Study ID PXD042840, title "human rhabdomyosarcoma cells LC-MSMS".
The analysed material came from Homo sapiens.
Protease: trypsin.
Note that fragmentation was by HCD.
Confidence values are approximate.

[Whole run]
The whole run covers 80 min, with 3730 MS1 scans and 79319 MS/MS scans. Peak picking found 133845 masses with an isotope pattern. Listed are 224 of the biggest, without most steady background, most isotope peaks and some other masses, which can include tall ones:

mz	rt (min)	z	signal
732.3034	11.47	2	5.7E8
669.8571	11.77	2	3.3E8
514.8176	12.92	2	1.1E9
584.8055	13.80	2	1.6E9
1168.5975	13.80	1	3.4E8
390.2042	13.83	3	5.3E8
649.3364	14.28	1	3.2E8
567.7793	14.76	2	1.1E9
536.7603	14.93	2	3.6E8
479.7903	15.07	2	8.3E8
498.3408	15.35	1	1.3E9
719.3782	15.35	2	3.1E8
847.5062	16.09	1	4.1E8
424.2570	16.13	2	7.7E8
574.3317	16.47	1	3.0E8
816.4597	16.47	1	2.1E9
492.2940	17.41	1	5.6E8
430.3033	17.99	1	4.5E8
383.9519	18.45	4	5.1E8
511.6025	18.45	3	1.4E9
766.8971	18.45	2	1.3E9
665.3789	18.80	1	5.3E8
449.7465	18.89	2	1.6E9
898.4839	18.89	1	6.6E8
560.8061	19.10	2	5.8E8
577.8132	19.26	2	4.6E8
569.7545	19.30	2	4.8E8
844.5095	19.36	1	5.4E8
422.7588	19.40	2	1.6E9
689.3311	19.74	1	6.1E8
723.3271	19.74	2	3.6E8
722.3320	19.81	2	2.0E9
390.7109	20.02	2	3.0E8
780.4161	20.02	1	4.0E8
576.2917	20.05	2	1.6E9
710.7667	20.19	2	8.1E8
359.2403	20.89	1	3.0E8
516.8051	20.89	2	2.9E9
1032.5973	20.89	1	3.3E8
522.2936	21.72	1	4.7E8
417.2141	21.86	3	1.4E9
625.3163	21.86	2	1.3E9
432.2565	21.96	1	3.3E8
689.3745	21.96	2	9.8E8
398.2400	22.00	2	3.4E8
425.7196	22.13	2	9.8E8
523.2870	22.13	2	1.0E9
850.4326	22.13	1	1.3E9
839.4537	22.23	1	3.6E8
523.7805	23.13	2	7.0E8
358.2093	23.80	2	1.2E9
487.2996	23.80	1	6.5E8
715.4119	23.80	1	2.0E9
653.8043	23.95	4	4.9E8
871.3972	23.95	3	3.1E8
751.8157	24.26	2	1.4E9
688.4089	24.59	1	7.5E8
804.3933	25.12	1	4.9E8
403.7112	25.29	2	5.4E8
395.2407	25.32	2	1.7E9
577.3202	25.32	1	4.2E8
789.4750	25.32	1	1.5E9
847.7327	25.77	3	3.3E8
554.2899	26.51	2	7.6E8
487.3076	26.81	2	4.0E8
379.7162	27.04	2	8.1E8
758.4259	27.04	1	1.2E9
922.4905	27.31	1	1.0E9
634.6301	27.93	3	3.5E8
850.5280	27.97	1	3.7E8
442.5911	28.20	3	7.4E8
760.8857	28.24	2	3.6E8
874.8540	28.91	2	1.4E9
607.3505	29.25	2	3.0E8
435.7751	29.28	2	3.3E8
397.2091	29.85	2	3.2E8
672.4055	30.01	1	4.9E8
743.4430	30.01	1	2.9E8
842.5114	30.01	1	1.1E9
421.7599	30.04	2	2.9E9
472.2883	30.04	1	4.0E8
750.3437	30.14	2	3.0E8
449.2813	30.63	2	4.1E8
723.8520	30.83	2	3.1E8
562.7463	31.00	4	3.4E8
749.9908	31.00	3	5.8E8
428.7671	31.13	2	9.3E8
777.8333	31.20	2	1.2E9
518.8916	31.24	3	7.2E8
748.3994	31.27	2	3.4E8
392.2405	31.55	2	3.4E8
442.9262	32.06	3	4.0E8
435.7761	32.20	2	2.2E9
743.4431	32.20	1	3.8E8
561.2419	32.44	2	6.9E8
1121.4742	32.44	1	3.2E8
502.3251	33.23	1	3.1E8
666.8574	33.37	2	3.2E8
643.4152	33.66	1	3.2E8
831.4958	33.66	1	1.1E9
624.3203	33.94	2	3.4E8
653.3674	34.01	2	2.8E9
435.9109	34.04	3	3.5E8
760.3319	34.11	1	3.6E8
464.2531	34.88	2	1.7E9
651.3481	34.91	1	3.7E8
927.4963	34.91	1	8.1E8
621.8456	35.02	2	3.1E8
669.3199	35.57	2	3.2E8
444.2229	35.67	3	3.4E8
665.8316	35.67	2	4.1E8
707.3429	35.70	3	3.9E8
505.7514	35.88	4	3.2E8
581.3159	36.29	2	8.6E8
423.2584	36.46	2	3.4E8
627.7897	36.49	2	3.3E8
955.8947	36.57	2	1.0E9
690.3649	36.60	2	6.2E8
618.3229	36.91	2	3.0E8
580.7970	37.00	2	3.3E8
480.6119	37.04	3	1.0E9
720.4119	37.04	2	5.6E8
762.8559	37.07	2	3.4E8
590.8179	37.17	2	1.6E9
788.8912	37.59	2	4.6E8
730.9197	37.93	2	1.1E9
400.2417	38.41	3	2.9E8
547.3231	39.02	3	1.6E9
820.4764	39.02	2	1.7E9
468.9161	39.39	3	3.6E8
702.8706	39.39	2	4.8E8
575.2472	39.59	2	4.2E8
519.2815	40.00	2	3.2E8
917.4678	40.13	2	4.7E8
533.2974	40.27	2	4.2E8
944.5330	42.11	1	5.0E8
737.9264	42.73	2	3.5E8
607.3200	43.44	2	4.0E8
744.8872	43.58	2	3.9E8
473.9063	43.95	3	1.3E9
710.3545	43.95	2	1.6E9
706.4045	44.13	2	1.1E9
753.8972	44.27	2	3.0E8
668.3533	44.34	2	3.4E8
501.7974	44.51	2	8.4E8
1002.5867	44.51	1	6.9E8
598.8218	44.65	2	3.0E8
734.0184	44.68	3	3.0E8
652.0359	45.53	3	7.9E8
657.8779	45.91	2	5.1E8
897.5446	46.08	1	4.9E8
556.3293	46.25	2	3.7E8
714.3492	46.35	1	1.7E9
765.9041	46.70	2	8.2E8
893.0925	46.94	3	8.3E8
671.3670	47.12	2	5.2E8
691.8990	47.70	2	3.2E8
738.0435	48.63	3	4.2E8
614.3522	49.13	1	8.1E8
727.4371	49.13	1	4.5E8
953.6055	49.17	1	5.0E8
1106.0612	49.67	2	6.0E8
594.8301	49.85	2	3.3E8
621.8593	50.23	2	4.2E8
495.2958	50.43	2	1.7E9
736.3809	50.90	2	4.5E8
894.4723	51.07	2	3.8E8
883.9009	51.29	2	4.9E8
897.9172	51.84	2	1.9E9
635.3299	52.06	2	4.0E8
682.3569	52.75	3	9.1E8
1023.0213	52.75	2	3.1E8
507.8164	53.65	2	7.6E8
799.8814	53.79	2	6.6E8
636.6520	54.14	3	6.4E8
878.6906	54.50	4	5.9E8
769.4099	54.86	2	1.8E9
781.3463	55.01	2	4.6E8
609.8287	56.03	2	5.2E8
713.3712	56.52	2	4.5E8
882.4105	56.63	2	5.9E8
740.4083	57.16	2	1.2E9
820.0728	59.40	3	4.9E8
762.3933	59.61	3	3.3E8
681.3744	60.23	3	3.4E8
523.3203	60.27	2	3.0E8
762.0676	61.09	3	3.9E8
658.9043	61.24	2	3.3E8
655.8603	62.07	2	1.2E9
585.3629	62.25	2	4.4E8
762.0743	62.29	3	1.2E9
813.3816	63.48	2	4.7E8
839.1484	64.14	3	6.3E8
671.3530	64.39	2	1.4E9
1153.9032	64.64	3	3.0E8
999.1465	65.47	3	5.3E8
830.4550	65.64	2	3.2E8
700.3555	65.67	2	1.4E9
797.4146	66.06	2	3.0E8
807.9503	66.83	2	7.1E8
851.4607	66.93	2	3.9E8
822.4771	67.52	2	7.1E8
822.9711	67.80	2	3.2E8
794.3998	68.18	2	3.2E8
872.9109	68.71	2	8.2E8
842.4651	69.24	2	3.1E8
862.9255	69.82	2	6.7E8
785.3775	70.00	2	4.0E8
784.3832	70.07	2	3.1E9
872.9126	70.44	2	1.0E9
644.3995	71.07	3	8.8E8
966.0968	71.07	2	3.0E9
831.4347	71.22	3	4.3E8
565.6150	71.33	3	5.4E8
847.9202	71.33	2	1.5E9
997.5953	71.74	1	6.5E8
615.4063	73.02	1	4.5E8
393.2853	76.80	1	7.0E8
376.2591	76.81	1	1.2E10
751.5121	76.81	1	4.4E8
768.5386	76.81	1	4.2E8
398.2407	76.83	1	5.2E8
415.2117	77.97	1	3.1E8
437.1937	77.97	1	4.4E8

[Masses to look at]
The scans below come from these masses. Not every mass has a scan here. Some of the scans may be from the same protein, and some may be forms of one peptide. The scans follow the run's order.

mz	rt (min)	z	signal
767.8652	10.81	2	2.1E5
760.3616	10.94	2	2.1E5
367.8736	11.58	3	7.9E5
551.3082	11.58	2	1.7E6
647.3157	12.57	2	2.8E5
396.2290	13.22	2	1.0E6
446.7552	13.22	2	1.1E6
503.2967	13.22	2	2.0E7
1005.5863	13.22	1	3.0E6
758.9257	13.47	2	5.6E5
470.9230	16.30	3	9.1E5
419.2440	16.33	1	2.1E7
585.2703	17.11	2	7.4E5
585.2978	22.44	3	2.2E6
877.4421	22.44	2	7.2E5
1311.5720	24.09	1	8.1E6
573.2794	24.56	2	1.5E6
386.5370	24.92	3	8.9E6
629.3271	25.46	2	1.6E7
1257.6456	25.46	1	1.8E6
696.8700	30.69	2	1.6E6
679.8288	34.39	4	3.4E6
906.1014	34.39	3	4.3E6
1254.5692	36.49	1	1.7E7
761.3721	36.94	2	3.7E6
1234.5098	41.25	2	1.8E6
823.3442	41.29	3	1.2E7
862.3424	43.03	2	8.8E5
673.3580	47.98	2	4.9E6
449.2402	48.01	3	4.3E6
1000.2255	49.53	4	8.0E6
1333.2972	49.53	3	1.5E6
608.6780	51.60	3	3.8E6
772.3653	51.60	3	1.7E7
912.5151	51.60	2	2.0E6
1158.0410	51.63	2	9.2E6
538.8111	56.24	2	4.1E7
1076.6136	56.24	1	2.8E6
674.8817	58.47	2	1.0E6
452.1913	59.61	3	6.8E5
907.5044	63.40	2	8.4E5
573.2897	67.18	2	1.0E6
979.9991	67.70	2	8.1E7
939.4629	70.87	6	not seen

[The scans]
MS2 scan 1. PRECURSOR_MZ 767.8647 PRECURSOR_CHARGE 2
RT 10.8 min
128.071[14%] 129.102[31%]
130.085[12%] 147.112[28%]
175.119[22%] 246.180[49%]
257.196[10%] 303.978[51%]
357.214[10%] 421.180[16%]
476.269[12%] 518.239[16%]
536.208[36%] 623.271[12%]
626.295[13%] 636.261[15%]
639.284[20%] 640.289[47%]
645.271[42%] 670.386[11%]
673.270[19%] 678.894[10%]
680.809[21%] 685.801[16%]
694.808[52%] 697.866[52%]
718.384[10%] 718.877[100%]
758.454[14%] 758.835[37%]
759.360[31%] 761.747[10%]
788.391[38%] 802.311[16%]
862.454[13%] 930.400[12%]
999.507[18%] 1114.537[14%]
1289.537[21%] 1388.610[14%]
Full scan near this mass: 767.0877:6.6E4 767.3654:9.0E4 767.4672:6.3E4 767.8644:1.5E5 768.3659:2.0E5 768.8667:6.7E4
Best candidate: [Gln->pyro-Glu]-QATHDHEKETEVK
Est. probability: 99%
Next best: -
Source protein: High mobility group protein 20A (HMG20A, Q9NP66)
Annotation: 129.102 y1-H2O, 130.085 y1-NH3, 147.112 y1, 246.180 y2, 357.214 y3-H2O, 421.180 b4, 476.269 y4, 536.208 b5, 626.295 y10^2, 636.261 b11-H2O^2, 645.271 b11^2, 673.270 b6, 685.801 b12-H2O^2, 694.808 b12^2, 802.311 b7, 862.454 y7, 930.400 b8, 999.507 y8, 1114.537 y9, 1289.537 b11, 1388.610 b12

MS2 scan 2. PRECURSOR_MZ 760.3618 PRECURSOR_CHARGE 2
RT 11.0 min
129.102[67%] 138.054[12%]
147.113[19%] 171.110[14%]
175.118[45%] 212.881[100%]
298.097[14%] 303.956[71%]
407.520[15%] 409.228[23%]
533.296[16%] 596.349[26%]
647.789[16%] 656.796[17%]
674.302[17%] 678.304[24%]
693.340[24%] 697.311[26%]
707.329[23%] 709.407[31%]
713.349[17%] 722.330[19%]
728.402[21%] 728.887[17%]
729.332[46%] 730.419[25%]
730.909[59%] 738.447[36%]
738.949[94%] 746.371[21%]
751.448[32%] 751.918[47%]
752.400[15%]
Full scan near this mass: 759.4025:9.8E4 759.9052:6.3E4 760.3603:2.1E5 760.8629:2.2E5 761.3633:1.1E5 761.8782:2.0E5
Best candidate: unassigned

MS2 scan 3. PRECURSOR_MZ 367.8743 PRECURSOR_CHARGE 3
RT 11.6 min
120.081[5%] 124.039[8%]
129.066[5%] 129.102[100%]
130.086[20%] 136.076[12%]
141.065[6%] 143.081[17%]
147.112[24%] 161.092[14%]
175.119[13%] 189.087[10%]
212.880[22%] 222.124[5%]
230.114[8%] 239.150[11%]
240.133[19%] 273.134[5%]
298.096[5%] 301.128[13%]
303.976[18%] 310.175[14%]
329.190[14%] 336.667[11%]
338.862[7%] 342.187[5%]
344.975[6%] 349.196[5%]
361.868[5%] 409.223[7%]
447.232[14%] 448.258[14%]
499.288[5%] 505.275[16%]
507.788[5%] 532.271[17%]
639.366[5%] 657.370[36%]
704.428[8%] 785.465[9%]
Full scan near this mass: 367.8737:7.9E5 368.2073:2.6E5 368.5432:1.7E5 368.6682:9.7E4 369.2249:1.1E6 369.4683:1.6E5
Best candidate: STQKPLHYK
Est. probability: 99%
Next best: -
Source protein: Peptidyl-prolyl cis-trans isomerase G (PPIG, Q13427)
Annotation: 129.102 y1-H2O, 130.086 y1-NH3, 136.076 Y immonium, 147.112 y1, 161.092 a2, 189.087 b2, 310.175 y2, 329.190 y5^2, 338.862 y8^3, 361.868 prec-H2O^3, 447.232 y3, 507.788 y8^2, 657.370 y5, 785.465 y6

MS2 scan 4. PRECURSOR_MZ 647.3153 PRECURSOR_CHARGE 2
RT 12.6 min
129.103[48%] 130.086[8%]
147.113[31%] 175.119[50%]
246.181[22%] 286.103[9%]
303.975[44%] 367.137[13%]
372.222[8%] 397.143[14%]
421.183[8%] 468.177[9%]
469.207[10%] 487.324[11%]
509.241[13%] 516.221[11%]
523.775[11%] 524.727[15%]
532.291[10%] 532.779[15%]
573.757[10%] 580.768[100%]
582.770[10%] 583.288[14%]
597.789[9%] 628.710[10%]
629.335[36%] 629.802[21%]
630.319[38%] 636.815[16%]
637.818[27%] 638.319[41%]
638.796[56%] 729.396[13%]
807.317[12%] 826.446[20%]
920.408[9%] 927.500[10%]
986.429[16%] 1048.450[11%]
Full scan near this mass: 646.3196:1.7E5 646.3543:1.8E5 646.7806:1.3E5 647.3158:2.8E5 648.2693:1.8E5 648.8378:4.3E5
Best candidate: DNHTHSDIQVK
Est. probability: 99%
Next best: -
Source protein: 5'-3' exonuclease PLD3 (PLD3, Q8IV08)
Annotation: 129.103 y1-H2O, 130.086 y1-NH3, 147.113 y1, 246.181 y2, 367.137 b3, 468.177 b4, 487.324 y4, 516.221 b9-NH3^2, 523.775 y9-H2O^2, 524.727 b9^2, 532.779 y9^2, 638.319 prec-H2O^2, 638.796 prec-NH3^2, 807.317 b7, 826.446 y7, 927.500 y8, 1048.450 b9

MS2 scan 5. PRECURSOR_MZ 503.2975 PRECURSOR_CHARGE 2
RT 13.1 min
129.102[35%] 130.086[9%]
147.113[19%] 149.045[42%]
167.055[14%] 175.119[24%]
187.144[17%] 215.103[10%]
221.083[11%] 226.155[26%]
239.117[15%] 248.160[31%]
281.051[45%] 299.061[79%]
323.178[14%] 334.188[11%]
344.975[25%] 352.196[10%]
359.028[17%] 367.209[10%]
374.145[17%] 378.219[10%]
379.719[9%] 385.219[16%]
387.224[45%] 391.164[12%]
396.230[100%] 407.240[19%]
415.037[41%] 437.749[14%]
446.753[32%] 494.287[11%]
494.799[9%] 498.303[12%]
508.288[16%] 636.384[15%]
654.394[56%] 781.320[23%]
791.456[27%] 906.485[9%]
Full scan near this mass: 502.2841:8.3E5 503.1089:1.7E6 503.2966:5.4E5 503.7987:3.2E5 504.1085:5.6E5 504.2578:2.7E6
Best candidate: LTHGVLHTK
Est. probability: 99%
Next best: -
Source protein: 5'-3' exonuclease PLD3 (PLD3, Q8IV08)
Annotation: 129.102 y1-H2O, 130.086 y1-NH3, 147.113 y1, 187.144 a2, 248.160 y2, 334.188 b3-H2O, 352.196 b3, 367.209 y3-H2O, 379.719 b7^2, 385.219 y3, 387.224 y7-H2O^2, 396.230 y7^2, 407.240 HGVL internal, 437.749 y8-H2O^2, 446.753 y8^2, 494.287 prec-H2O^2, 498.303 y4, 508.288 b5, 636.384 y6-H2O, 654.394 y6, 791.456 y7

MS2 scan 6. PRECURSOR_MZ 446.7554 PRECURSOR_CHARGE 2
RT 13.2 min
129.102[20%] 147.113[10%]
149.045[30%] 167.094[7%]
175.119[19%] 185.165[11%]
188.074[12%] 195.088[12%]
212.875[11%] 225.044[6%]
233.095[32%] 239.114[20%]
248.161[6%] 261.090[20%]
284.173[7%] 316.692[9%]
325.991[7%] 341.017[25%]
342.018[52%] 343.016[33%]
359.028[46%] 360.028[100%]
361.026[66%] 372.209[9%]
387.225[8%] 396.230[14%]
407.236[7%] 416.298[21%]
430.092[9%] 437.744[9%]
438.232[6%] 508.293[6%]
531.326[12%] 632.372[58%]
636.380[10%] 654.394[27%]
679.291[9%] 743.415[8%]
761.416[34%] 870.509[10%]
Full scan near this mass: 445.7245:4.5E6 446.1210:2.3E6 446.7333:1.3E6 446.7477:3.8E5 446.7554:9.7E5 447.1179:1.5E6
Relative to scan 5, the neutral mass is about 113.08 Da lighter. The two peak together, so the shorter may have broken off the longer in the ion source. The peaks in common include that scan's y1, y2, y6 and y7^2. Moved by the same mass: scan 5's b3 to 239.114 (b2 here).
Best candidate: THGVLHTK
Est. probability: 75%
Next best: another sequence or form (25%)
Source protein: 5'-3' exonuclease PLD3 (PLD3, Q8IV08), if the peptide is right
Annotation: 129.102 y1-H2O, 147.113 y1, 239.114 b2, 248.161 y2, 387.225 y7-H2O^2, 396.230 y7^2, 437.744 prec-H2O^2, 508.293 b5, 636.380 y6-H2O, 654.394 y6

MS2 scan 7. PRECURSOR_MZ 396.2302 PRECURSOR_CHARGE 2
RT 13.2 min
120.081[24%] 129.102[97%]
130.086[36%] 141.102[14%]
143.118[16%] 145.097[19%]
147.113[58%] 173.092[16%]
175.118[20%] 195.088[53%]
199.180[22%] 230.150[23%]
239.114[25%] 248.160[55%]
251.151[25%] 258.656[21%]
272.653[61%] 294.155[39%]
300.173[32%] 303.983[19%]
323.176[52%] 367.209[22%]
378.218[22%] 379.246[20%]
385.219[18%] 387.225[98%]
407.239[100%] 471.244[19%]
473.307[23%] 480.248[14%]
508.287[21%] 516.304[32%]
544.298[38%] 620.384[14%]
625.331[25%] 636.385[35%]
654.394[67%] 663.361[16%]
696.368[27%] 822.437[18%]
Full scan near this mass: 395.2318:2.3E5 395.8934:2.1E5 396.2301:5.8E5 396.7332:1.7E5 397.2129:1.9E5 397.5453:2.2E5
Compared with scan 5, the neutral mass is about 214.13 Da lighter. The peaks in common include that scan's y1, y2, y3 and y6. Shifted by that mass, divided by the ion's charge: scan 5's b5 to 294.155 (b3 here), b7^2 to 272.653 (b5^2 here).
Best candidate: HGVLHTK
Est. probability: 99%
Next best: -
Source protein: 5'-3' exonuclease PLD3 (PLD3, Q8IV08)
Annotation: 129.102 y1-H2O, 130.086 y1-NH3, 147.113 y1, 195.088 b2, 230.150 y2-H2O, 239.114 HT internal, 248.160 y2, 251.151 LH internal, 272.653 b5^2, 294.155 b3, 323.176 b6^2, 367.209 y3-H2O, 379.246 a4, 385.219 y3, 387.225 prec-H2O^2, 407.239 b4, 516.304 a5, 544.298 b5, 636.385 y6-H2O, 654.394 y6

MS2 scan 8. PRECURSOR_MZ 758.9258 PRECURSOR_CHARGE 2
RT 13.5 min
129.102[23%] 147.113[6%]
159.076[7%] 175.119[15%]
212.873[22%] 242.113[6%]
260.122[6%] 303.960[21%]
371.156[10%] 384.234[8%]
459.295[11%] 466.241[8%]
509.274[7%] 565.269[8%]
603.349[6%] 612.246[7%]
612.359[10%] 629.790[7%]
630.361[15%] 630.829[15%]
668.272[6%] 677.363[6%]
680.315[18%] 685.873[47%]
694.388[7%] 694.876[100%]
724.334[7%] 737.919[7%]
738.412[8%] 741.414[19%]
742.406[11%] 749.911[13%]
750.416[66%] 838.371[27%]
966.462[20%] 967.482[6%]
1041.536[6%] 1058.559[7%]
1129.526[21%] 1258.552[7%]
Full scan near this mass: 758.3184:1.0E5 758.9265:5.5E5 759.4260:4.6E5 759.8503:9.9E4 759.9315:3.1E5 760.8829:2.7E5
Best candidate: RRPQPYPYPSKK
Est. probability: 60%
Next best: another sequence or form (40%)
Source protein: Thioredoxin-related transmembrane protein 1 (TMX1, Q9H3N1), if the peptide is right
Annotation: 129.102 y1-H2O, 147.113 y1, 459.295 y4, 677.363 b11-NH3^2, 685.873 b11^2, 749.911 prec-H2O^2, 750.416 prec-NH3^2, 1041.536 b8-NH3, 1058.559 b8
Probably co-isolated: SATEYKNEEYQR (2+, m/z 759.35): 159.076 b2, 175.119 y1, 260.122 b3, 466.241 y3, 838.371 y6, 966.462 y7, 1129.526 y8

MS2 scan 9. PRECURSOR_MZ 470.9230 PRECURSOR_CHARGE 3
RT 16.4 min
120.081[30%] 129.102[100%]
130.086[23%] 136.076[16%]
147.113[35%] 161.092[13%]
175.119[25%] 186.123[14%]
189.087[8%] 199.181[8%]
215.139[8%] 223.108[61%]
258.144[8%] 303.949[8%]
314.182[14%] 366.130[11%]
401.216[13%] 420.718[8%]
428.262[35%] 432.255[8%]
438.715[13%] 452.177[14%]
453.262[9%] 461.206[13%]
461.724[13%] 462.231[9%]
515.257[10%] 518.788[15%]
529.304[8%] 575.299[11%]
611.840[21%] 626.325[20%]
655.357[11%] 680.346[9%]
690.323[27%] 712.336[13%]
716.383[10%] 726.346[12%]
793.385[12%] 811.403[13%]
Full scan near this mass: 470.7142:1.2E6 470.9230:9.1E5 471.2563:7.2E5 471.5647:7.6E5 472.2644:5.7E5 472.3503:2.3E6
Best candidate: TSSVHRPPAMTVK
Est. probability: 90%
Next best: -
Source protein: DNA polymerase delta subunit 3 (POLD3, Q15054)
Annotation: 129.102 y1-H2O, 130.086 y1-NH3, 147.113 y1, 161.092 a2, 189.087 b2, 518.788 y9^2, 611.840 y11^2, 655.357 y12^2

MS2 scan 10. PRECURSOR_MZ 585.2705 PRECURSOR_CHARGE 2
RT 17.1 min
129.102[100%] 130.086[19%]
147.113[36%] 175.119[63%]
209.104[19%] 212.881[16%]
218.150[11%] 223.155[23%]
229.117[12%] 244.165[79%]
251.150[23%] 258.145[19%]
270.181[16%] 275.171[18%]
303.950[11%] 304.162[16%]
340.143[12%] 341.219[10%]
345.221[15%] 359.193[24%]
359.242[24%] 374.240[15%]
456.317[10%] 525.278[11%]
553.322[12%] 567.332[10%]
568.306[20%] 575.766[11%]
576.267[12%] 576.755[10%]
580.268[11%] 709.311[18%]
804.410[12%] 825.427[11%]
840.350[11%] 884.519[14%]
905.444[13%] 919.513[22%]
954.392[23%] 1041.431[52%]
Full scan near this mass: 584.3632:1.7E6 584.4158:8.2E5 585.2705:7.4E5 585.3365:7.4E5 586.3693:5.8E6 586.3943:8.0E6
Best candidate: KSNMEFEER
Est. probability: 99%
Next best: -
Source protein: High mobility group protein 20A (HMG20A, Q9NP66)
Annotation: 175.119 y1, 304.162 y2, 576.755 prec-NH3^2, 580.268 y4, 709.311 y5, 840.350 y6, 954.392 y7, 1041.431 y8

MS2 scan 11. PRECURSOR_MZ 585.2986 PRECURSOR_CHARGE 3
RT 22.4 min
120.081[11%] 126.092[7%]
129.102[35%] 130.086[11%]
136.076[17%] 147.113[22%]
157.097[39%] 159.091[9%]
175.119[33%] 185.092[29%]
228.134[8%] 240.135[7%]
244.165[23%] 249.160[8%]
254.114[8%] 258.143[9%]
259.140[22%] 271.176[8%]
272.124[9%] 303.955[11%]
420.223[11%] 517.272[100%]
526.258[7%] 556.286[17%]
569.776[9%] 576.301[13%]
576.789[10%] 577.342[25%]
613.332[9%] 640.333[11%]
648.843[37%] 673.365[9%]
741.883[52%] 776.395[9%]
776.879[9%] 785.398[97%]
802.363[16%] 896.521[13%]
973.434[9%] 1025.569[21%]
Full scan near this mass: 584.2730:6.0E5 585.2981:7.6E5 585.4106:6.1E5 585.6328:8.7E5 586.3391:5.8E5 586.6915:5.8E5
Best candidate: SPSWQRPNQGVPSTGR
Est. probability: 99%
Next best: -
Source protein: PDZ and LIM domain protein 5 (PDLIM5, Q96HC4)
Annotation: 157.097 a2, 159.091 W immonium, 175.119 y1, 185.092 b2, 254.114 b3-H2O, 259.140 y5^2, 272.124 b3, 420.223 y4, 517.272 y5, 556.286 y15^3, 569.776 b10^2, 576.301 y11-NH3^2, 640.333 y12-NH3^2, 648.843 y12^2, 673.365 y7, 741.883 y13^2, 776.395 y14-H2O^2, 776.879 y14-NH3^2, 785.398 y14^2

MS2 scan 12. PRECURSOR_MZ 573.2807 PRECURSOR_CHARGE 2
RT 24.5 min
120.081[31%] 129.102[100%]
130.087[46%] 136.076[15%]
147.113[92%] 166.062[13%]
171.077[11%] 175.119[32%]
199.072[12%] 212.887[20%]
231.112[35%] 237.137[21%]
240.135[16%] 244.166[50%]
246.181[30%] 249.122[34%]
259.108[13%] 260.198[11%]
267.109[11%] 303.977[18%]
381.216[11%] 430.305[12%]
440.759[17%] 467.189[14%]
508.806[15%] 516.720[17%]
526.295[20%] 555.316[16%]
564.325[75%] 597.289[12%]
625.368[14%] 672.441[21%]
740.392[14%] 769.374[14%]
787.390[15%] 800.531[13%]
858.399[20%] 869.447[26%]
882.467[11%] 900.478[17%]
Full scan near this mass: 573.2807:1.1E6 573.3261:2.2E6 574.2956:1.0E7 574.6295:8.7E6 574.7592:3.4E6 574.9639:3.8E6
Best candidate: EFEDVHELK
Est. probability: 99%
Next best: -
Source protein: Leucine-rich repeat-containing protein 17 (LRRC17, Q8N6Y2)
Annotation: 120.081 F immonium, 129.102 y1-H2O, 130.087 y1-NH3, 147.113 y1, 249.122 a2, 259.108 b2-H2O, 260.198 y2, 526.295 y4, 625.368 y5, 740.392 y6, 869.447 y7

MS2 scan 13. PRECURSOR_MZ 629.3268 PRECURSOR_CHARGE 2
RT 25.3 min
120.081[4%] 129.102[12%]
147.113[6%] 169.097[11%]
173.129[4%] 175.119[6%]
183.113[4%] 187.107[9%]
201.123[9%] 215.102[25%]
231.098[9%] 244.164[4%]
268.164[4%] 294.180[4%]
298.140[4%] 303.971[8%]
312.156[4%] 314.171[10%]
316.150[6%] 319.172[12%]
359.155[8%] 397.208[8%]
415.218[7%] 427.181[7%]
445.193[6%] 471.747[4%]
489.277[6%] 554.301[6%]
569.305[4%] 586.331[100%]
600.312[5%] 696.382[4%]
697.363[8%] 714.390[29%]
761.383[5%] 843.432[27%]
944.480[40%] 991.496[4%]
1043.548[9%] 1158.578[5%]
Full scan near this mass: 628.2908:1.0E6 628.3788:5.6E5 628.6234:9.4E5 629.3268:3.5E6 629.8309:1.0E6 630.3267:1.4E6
Best candidate: VDVTEQPGLSGR
Est. probability: 99%
Next best: -
Source protein: Thioredoxin-related transmembrane protein 1 (TMX1, Q9H3N1)
Annotation: 173.129 VT-CO internal, 175.119 y1, 183.113 VT-H2O internal, 187.107 a2, 201.123 VT internal, 215.102 b2, 231.098 TE internal, 268.164 PGL internal, 298.140 DVT-H2O internal, 314.171 b3, 316.150 DVT internal, 319.172 y3, 359.155 TEQ internal, 397.208 b4-H2O, 415.218 b4, 445.193 DVTE internal, 489.277 y5, 569.305 y6-NH3, 586.331 y6, 696.382 y7-H2O, 697.363 y7-NH3, 714.390 y7, 843.432 y8, 944.480 y9, 1043.548 y10, 1158.578 y11

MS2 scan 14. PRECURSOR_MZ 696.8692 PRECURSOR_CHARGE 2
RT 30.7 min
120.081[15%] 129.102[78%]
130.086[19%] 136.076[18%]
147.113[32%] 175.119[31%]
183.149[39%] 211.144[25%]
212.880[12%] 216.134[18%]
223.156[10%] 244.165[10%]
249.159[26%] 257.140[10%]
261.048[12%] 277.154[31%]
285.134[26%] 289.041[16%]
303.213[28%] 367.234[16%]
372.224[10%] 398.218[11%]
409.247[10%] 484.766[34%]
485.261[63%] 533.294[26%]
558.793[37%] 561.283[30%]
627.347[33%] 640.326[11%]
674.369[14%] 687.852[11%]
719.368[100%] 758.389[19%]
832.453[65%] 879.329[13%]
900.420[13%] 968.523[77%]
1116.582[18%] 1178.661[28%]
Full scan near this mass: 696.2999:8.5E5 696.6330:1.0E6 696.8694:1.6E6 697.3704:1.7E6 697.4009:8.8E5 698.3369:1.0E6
Best candidate: LYFHIGETEKR
Est. probability: 99%
Next best: -
Source protein: Transmembrane emp24 domain-containing protein 4 (TMED4, Q7Z7H5)
Annotation: 120.081 F immonium, 136.076 Y immonium, 175.119 y1, 249.159 a2, 257.140 FH-CO internal, 277.154 b2, 285.134 FH internal, 303.213 y2, 398.218 FHI internal, 485.261 y8^2, 558.793 y9^2, 561.283 b4, 640.326 y10^2, 674.369 b5, 719.368 y6, 832.453 y7, 1116.582 y9

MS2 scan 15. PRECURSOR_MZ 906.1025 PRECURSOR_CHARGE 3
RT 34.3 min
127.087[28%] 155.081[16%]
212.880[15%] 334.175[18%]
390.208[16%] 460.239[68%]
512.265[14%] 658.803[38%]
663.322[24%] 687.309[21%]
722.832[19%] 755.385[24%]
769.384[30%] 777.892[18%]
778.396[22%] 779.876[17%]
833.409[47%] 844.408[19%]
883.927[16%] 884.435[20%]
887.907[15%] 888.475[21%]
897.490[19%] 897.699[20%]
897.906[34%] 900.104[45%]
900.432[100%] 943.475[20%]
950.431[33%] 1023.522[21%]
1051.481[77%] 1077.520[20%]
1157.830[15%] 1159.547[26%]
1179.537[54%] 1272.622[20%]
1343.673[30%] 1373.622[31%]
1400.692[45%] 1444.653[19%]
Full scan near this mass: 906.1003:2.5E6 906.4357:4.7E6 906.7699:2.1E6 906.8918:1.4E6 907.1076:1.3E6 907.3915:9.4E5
Best candidate: NNRQPYAVSELAGHQTSAESWGTGR
Est. probability: 90%
Next best: -
Source protein: Large ribosomal subunit protein uL4 (RPL4, P36578)
Annotation: 334.175 YAV internal, 390.208 y4, 658.803 y12^2, 663.322 y6, 687.309 y13^2, 722.832 y14^2, 769.384 b14^2, 833.409 b15^2, 844.408 b7, 883.927 b16^2, 884.435 b16^2 M+1, 900.104 prec-H2O^3, 900.432 prec-NH3^3, 943.475 b8, 950.431 y9, 1051.481 y10, 1159.547 b10, 1179.537 y11, 1272.622 b11, 1343.673 b12, 1373.622 y13, 1400.692 b13, 1444.653 y14

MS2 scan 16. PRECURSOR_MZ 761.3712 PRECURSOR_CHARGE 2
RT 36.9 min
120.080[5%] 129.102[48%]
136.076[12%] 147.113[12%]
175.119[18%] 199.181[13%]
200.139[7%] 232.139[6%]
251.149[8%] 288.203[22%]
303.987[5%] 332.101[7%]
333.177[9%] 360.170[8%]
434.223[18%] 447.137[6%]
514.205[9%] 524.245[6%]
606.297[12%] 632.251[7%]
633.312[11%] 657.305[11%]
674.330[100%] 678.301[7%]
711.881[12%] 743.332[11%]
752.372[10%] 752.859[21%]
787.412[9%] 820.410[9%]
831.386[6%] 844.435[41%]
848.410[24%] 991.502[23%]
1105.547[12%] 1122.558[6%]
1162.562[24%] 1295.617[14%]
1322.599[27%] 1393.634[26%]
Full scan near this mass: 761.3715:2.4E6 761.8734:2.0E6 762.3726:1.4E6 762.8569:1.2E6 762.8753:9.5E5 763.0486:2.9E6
Best candidate: KAC[Carbamidomethyl]GNFGIPC[Carbamidomethyl]ELR
Est. probability: 99%
Next best: -
Source protein: Bifunctional phosphoribosylaminoimidazole carboxylase/phosphoribosylaminoimidazole succinocarboxamide synthetase (PAICS, P22234)
Annotation: 120.080 F immonium, 175.119 y1, 200.139 b2, 288.203 y2, 332.101 C[Carbamidomethyl]GN internal, 360.170 b3, 514.205 b5-NH3, 657.305 y5-NH3, 674.330 y5, 678.301 b6, 752.859 prec-NH3^2, 787.412 y6, 820.410 a8, 831.386 b8-NH3, 844.435 y7, 848.410 b8, 991.502 y8, 1105.547 y9, 1162.562 y10, 1322.599 y11, 1393.634 y12

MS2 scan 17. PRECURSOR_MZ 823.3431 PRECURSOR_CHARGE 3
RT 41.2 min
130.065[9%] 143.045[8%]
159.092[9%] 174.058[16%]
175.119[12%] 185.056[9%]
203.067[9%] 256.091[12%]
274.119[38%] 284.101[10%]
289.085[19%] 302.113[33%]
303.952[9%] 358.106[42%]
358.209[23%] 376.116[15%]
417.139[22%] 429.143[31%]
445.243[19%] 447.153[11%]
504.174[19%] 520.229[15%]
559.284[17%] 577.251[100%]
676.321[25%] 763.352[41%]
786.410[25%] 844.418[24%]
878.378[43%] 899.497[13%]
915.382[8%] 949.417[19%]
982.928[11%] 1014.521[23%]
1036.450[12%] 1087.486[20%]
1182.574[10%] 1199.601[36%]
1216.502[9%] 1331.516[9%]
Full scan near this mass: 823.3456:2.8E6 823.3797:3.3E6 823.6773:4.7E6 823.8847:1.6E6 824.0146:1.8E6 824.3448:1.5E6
Best candidate: DWDSPYSHDLDTSADSVGNAC[Carbamidomethyl]R
Est. probability: 99%
Next best: -
Source protein: 5'-3' exonuclease PLD3 (PLD3, Q8IV08)
Annotation: 159.092 W immonium, 175.119 y1, 185.056 DS-H2O internal, 203.067 DS internal, 274.119 a2, 284.101 b2-H2O, 302.113 b2, 417.139 b3, 504.174 b4, 520.229 y4, 577.251 y5, 676.321 y6, 763.352 y7, 878.378 y8, 949.417 y9, 982.928 y18^2, 1036.450 y10, 1216.502 b10, 1331.516 b11

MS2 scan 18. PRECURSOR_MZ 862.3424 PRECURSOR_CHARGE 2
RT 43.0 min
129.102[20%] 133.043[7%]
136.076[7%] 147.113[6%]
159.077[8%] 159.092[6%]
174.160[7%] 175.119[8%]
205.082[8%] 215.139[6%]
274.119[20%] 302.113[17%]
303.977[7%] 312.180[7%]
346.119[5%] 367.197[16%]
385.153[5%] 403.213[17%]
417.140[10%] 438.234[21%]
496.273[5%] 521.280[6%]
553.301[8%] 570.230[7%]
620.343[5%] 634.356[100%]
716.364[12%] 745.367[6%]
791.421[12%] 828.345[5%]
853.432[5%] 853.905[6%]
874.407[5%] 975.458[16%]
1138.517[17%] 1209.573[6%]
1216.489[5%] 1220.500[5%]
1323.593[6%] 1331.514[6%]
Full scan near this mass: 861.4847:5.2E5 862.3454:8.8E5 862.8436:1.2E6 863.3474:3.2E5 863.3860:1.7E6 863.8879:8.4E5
Relative to scan 17, the neutral mass is about 744.34 Da lighter. Recurring here: that scan's b2, b3, b10 and b11. Shifted by that mass: scan 17's y9 to 205.082 (y2 here).
Best candidate: DWDSPYSHDLDTSAD
Est. probability: 90%
Next best: -
Source protein: 5'-3' exonuclease PLD3 (PLD3, Q8IV08)
Annotation: 136.076 Y immonium, 159.092 W immonium, 205.082 y2, 274.119 a2, 302.113 b2, 417.140 b3, 1216.489 b10, 1220.500 y11, 1331.514 b11

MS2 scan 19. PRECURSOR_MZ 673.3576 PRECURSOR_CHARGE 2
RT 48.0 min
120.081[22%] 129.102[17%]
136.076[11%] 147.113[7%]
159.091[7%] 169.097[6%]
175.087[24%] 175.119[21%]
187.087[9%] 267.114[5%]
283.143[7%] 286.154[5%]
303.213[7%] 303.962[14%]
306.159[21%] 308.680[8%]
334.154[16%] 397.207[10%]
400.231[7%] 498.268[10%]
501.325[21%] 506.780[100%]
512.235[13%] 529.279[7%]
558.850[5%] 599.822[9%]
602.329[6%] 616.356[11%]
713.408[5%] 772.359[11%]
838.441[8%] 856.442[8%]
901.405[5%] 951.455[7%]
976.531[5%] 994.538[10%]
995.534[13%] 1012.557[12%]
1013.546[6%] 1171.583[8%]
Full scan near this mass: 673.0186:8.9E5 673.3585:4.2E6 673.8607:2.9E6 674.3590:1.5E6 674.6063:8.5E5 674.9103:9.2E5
Best candidate: FWPAIDDGLRR
Est. probability: 99%
Next best: -
Source protein: 5'-3' exonuclease PLD3 (PLD3, Q8IV08)
Annotation: 120.081 F immonium, 159.091 W immonium, 169.097 PA internal, 175.119 y1, 306.159 a2, 308.680 y5^2, 334.154 b2, 397.207 PAID internal, 498.268 y9-NH3^2, 501.325 y4, 506.780 y9^2, 512.235 PAIDD internal, 599.822 y10^2, 616.356 y5, 994.538 y9-H2O, 995.534 y9-NH3, 1012.557 y9, 1171.583 b10

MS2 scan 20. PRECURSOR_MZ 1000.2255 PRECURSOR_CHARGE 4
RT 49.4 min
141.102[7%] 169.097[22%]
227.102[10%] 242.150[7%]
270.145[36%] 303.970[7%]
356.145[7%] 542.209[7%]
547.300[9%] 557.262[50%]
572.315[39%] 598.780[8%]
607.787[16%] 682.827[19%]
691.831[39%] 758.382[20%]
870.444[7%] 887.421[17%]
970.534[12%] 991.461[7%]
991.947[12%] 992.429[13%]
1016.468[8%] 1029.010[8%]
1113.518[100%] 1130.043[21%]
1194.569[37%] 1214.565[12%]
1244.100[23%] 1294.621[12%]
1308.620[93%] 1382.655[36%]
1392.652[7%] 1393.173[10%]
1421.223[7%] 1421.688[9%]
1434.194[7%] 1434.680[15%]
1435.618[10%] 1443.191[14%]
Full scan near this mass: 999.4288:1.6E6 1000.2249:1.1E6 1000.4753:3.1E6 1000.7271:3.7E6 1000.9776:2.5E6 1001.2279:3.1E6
Best candidate: RYVQPPEMIGPMRPEQFSDEVEPATPEEGEPATQR
Est. probability: 90%
Next best: -
Source protein: G antigen 12G (GAGE12G, P0CL81) (or a close relative)
Annotation: 141.102 PA-CO internal, 169.097 PA internal, 227.102 PE internal, 270.145 PAT internal, 356.145 PEE internal, 542.209 PEEGE internal, 547.300 b4, 557.262 y10^2, 572.315 y5, 598.780 y11-H2O^2, 607.787 y11^2, 682.827 y13-H2O^2, 691.831 y13^2, 758.382 y7, 870.444 b7, 887.421 y8, 1016.468 y9, 1029.010 b17^2, 1113.518 y10, 1130.043 b19^2, 1194.569 b20^2, 1214.565 y11, 1244.100 b21^2, 1308.620 b22^2, 1382.655 y13, 1392.652 b24^2, 1434.194 b25-H2O^2, 1434.680 b25-NH3^2, 1443.191 b25^2

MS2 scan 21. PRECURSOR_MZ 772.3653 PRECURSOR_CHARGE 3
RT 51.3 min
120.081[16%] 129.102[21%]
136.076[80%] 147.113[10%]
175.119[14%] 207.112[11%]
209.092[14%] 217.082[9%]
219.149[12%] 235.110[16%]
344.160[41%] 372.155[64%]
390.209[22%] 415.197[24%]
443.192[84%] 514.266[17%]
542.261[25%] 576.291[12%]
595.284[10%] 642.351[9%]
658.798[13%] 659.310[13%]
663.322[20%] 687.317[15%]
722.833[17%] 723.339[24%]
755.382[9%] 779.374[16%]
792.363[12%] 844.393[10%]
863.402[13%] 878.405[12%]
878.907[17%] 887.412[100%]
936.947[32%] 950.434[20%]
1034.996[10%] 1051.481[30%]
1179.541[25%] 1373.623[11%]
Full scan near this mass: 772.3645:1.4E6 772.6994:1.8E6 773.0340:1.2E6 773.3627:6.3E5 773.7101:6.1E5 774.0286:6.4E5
Against scan 15, this peptide measures about 401.21 Da lighter. The peaks in common include scan 15's y6, y9, y10, y11, y12^2, y13, y13^2 and y14^2. Shifted by that mass: that scan's b7 to 443.192 (b4 here), b8 to 542.261 (b5 here).
Best candidate: [Gln->pyro-Glu]-QPYAVSELAGHQTSAESWGTGR
Est. probability: 99%
Next best: -
Source protein: Large ribosomal subunit protein uL4 (RPL4, P36578)
Annotation: 136.076 Y immonium, 175.119 y1, 207.112 YA-CO internal, 209.092 b2, 217.082 SE internal, 235.110 YA internal, 344.160 a3, 372.155 b3, 390.209 y4, 415.197 a4, 443.192 b4, 514.266 a5, 542.261 b5, 576.291 y5, 658.798 y12^2, 663.322 y6, 687.317 y13^2, 722.833 y14^2, 723.339 y14^2 M+1, 779.374 y15^2, 792.363 y7, 863.402 y8, 878.405 y17-H2O^2, 878.907 y17-NH3^2, 887.412 y17^2, 936.947 y18^2, 950.434 y9, 1051.481 y10, 1179.541 y11, 1373.623 y13

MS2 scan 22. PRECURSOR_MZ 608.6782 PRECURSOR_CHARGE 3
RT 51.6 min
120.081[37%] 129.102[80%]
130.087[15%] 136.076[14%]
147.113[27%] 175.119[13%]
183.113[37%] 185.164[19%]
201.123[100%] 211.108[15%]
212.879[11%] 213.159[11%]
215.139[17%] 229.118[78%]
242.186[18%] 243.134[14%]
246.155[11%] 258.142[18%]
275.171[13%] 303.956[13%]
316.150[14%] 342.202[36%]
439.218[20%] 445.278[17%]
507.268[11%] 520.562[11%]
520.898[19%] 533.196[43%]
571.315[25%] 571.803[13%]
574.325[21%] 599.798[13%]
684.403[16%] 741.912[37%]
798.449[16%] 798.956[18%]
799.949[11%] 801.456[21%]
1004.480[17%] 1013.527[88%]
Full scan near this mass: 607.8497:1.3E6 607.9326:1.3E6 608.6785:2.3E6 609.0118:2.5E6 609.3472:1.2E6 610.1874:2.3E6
Best candidate: EVIDLLKPDQVEGIQK
Est. probability: 99%
Next best: -
Source protein: Kinectin (KTN1, Q86UP2)
Annotation: 129.102 y1-H2O, 130.087 y1-NH3, 147.113 y1, 185.164 VI-CO internal, 201.123 a2, 211.108 b2-H2O, 213.159 VI internal, 229.118 b2, 242.186 LK internal, 258.142 y2-NH3, 275.171 y2, 342.202 b3, 439.218 b4-H2O, 445.278 y4, 507.268 y9^2, 571.315 y10^2, 574.325 y5, 684.403 y12^2, 741.912 y13^2, 798.449 y14^2, 798.956 y14^2 M+1, 801.456 y7, 1013.527 y9

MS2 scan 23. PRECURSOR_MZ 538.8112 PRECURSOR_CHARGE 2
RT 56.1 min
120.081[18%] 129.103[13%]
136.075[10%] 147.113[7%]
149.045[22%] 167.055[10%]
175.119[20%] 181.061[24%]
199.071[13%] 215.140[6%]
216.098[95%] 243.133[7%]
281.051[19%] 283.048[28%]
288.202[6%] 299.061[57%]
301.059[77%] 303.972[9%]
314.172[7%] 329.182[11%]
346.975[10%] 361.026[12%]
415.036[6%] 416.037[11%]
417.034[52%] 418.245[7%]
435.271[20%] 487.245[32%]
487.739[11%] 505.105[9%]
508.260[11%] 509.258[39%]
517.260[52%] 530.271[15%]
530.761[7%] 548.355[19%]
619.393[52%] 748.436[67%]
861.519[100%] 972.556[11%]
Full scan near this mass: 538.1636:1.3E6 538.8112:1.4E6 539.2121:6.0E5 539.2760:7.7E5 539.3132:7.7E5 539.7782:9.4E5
Best candidate: SQLEAIFLR
Est. probability: 99%
Next best: -
Source protein: 5'-3' exonuclease PLD3 (PLD3, Q8IV08)
Annotation: 120.081 F immonium, 175.119 y1, 199.071 b2-NH3, 215.140 LE-CO internal, 216.098 b2, 243.133 LE internal, 288.202 y2, 314.172 LEA internal, 329.182 b3, 418.245 y3-NH3, 435.271 y3, 548.355 y4, 619.393 y5, 748.436 y6, 861.519 y7, 972.556 y8-NH3

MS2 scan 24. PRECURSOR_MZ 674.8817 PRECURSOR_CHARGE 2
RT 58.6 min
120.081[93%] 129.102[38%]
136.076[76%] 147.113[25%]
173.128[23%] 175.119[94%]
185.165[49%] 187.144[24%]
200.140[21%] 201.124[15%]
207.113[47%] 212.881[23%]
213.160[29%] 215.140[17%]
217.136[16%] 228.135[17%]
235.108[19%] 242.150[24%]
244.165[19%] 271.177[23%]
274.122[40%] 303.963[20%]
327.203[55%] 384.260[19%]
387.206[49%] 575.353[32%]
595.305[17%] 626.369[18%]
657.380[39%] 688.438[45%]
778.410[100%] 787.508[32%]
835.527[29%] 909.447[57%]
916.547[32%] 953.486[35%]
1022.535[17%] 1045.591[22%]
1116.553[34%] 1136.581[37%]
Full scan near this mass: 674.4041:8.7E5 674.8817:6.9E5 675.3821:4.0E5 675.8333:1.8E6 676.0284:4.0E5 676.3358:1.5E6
Best candidate: VGFEEVIVVTTR
Est. probability: 99%
Next best: -
Source protein: Translation initiation factor eIF2B subunit gamma (EIF2B3, Q9NR50)
Annotation: 120.081 F immonium, 129.102 a2, 175.119 y1, 575.353 y5, 688.438 y6, 787.508 y7, 916.547 y8, 1045.591 y9

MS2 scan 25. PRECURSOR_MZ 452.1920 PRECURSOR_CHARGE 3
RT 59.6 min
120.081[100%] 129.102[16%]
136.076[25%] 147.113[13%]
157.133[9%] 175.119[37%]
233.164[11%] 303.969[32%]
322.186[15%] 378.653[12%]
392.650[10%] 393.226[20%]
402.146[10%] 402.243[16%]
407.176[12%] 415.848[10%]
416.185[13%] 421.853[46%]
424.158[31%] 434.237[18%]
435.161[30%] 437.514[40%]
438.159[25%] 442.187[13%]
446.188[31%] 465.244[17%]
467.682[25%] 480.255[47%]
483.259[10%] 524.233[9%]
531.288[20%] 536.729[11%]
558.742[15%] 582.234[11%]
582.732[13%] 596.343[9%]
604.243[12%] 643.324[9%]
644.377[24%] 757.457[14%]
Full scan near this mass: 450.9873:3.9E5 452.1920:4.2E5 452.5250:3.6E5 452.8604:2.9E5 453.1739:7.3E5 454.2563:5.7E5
Best candidate: FC[Carbamidomethyl]IWTESAFR + a calcium ion in place of two protons (+37.947 Da) (site open)
Est. probability: 90%
Next best: -
Source protein: Large ribosomal subunit protein uL4 (RPL4, P36578)
Annotation: 120.081 F immonium, 175.119 y1, 322.186 y2, 393.226 y3, 446.188 prec-H2O^3, 467.682 y7^2, 480.255 y4, 524.233 y8^2, 604.243 y9^2

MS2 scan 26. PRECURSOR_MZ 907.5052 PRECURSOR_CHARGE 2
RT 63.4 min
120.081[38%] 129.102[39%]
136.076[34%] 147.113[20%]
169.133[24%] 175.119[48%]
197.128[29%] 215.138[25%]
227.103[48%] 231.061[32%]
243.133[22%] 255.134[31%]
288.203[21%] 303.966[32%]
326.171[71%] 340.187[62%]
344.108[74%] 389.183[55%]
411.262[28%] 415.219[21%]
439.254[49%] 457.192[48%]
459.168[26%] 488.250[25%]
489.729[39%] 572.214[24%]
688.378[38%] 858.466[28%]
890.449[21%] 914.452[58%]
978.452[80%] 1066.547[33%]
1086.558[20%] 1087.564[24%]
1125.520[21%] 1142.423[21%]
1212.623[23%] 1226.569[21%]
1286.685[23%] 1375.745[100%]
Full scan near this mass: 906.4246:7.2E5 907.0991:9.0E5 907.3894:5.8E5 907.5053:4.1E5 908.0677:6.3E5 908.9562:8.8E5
Best candidate: VPELPLVVEDKVEGYK
Est. probability: 80%
Next best: another sequence or form (20%)
Source protein: Large ribosomal subunit protein uL4 (RPL4, P36578), if the peptide is right
Annotation: 129.102 y1-H2O, 136.076 Y immonium, 147.113 y1, 169.133 a2, 197.128 b2, 326.171 b3, 340.187 PEL internal, 411.262 a4, 439.254 b4, 688.378 y12^2, 1066.547 y9, 1375.745 y12

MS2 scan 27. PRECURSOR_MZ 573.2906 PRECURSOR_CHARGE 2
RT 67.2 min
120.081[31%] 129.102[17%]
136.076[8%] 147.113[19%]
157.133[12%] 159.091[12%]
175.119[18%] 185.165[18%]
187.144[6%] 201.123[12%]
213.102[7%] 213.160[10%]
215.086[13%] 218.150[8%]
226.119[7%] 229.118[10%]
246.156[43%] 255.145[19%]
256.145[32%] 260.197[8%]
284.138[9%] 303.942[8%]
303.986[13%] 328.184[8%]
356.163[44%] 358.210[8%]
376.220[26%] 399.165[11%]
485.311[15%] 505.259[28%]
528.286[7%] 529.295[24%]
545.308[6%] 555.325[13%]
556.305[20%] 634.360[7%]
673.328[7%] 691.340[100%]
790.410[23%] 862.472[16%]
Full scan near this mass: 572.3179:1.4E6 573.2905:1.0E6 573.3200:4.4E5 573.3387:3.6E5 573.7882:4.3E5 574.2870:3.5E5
Best candidate: C[Pyro-carbamidomethyl]VLVWEGTAK
Est. probability: 70%
Next best: another sequence or form (30%)
Source protein: U4/U6 small nuclear ribonucleoprotein Prp3 (PRPF3, O43395), if the peptide is right
Annotation: 129.102 y1-H2O, 147.113 y1, 159.091 W immonium, 185.165 VL-CO internal, 201.123 y2-NH3, 213.160 VL internal, 215.086 a2, 218.150 y2, 356.163 b3, 358.210 y4-H2O, 376.220 y4, 505.259 y5, 673.328 y6-H2O, 691.340 y6, 790.410 y7

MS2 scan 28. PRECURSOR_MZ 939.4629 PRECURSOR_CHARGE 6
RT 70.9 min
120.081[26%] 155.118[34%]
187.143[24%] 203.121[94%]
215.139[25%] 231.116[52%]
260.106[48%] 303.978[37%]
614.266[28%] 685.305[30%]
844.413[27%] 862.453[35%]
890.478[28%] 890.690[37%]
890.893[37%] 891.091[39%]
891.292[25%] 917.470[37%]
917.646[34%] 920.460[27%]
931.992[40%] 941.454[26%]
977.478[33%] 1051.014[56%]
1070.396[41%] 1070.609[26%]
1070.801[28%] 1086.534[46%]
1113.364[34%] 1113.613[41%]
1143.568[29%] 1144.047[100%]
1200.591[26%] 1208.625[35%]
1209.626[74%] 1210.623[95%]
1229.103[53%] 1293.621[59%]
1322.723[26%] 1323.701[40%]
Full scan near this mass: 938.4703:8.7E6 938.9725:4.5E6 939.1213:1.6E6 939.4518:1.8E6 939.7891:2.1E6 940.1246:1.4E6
Best candidate: no reliable match

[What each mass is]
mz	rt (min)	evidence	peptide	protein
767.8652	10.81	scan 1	[Gln->pyro-Glu]-QATHDHEKETEVK	HMG20A
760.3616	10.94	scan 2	no label	-
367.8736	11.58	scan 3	STQKPLHYK	PPIG
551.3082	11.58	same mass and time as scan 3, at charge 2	STQKPLHYK	PPIG
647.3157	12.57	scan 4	DNHTHSDIQVK	PLD3
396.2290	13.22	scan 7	HGVLHTK	PLD3
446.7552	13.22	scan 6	THGVLHTK (uncertain)	PLD3, if the peptide is right
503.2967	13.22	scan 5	LTHGVLHTK	PLD3
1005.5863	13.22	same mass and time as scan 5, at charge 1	LTHGVLHTK	PLD3
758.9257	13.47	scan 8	RRPQPYPYPSKK (uncertain)	TMX1, if the peptide is right
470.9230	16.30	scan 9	TSSVHRPPAMTVK	POLD3
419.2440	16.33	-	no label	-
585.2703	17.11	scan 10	KSNMEFEER	HMG20A
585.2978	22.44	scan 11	SPSWQRPNQGVPSTGR	PDLIM5
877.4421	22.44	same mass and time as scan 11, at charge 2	SPSWQRPNQGVPSTGR	PDLIM5
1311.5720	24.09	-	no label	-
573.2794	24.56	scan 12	EFEDVHELK	LRRC17
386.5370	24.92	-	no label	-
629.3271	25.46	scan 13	VDVTEQPGLSGR	TMX1
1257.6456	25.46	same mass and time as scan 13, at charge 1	VDVTEQPGLSGR	TMX1
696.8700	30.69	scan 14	LYFHIGETEKR	TMED4
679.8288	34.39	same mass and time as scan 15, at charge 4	NNRQPYAVSELAGHQTSAESWGTGR	RPL4
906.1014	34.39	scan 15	NNRQPYAVSELAGHQTSAESWGTGR	RPL4
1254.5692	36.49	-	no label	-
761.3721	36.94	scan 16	KAC[Carbamidomethyl]GNFGIPC[Carbamidomethyl]ELR	PAICS
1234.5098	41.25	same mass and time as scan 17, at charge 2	DWDSPYSHDLDTSADSVGNAC[Carbamidomethyl]R	PLD3
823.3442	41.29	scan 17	DWDSPYSHDLDTSADSVGNAC[Carbamidomethyl]R	PLD3
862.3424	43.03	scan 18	DWDSPYSHDLDTSAD	PLD3
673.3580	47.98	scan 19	FWPAIDDGLRR	PLD3
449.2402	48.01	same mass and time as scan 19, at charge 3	FWPAIDDGLRR	PLD3
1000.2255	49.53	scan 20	RYVQPPEMIGPMRPEQFSDEVEPATPEEGEPATQR	GAGE12G (or a close relative)
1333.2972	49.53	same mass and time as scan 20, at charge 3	RYVQPPEMIGPMRPEQFSDEVEPATPEEGEPATQR	GAGE12G (or a close relative)
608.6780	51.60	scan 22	EVIDLLKPDQVEGIQK	KTN1
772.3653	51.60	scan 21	[Gln->pyro-Glu]-QPYAVSELAGHQTSAESWGTGR	RPL4
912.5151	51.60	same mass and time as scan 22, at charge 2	EVIDLLKPDQVEGIQK	KTN1
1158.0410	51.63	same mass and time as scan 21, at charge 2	[Gln->pyro-Glu]-QPYAVSELAGHQTSAESWGTGR	RPL4
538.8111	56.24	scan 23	SQLEAIFLR	PLD3
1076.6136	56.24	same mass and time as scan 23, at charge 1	SQLEAIFLR	PLD3
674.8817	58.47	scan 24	VGFEEVIVVTTR	EIF2B3
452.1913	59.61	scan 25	FC[Carbamidomethyl]IWTESAFR with a calcium ion in place of two protons (+37.947 Da); the site is not settled	RPL4
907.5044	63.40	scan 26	VPELPLVVEDKVEGYK (uncertain)	RPL4, if the peptide is right
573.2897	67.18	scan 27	C[Pyro-carbamidomethyl]VLVWEGTAK (uncertain)	PRPF3, if the peptide is right
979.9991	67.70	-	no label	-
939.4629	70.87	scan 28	no label	-

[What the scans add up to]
- Scans 1 and 10: 2 peptides of High mobility group protein 20A (HMG20A, Q9NP66). These scans cover residues 199-211 and 241-249 of its 347 residues.
- Scans 4, 5, 7, 17, 18, 19 and 23: 7 peptides of 5'-3' exonuclease PLD3 (PLD3, Q8IV08). These scans cover residues 195-203, 341-351, 386-396 and 458-488 of its 490 residues. Scan 6 may belong here too.
- Scans 15, 21 and 25: 3 peptides of Large ribosomal subunit protein uL4 (RPL4, P36578). These scans cover residues 47-71 and 249-258 of its 427 residues. Scan 26 may belong here too.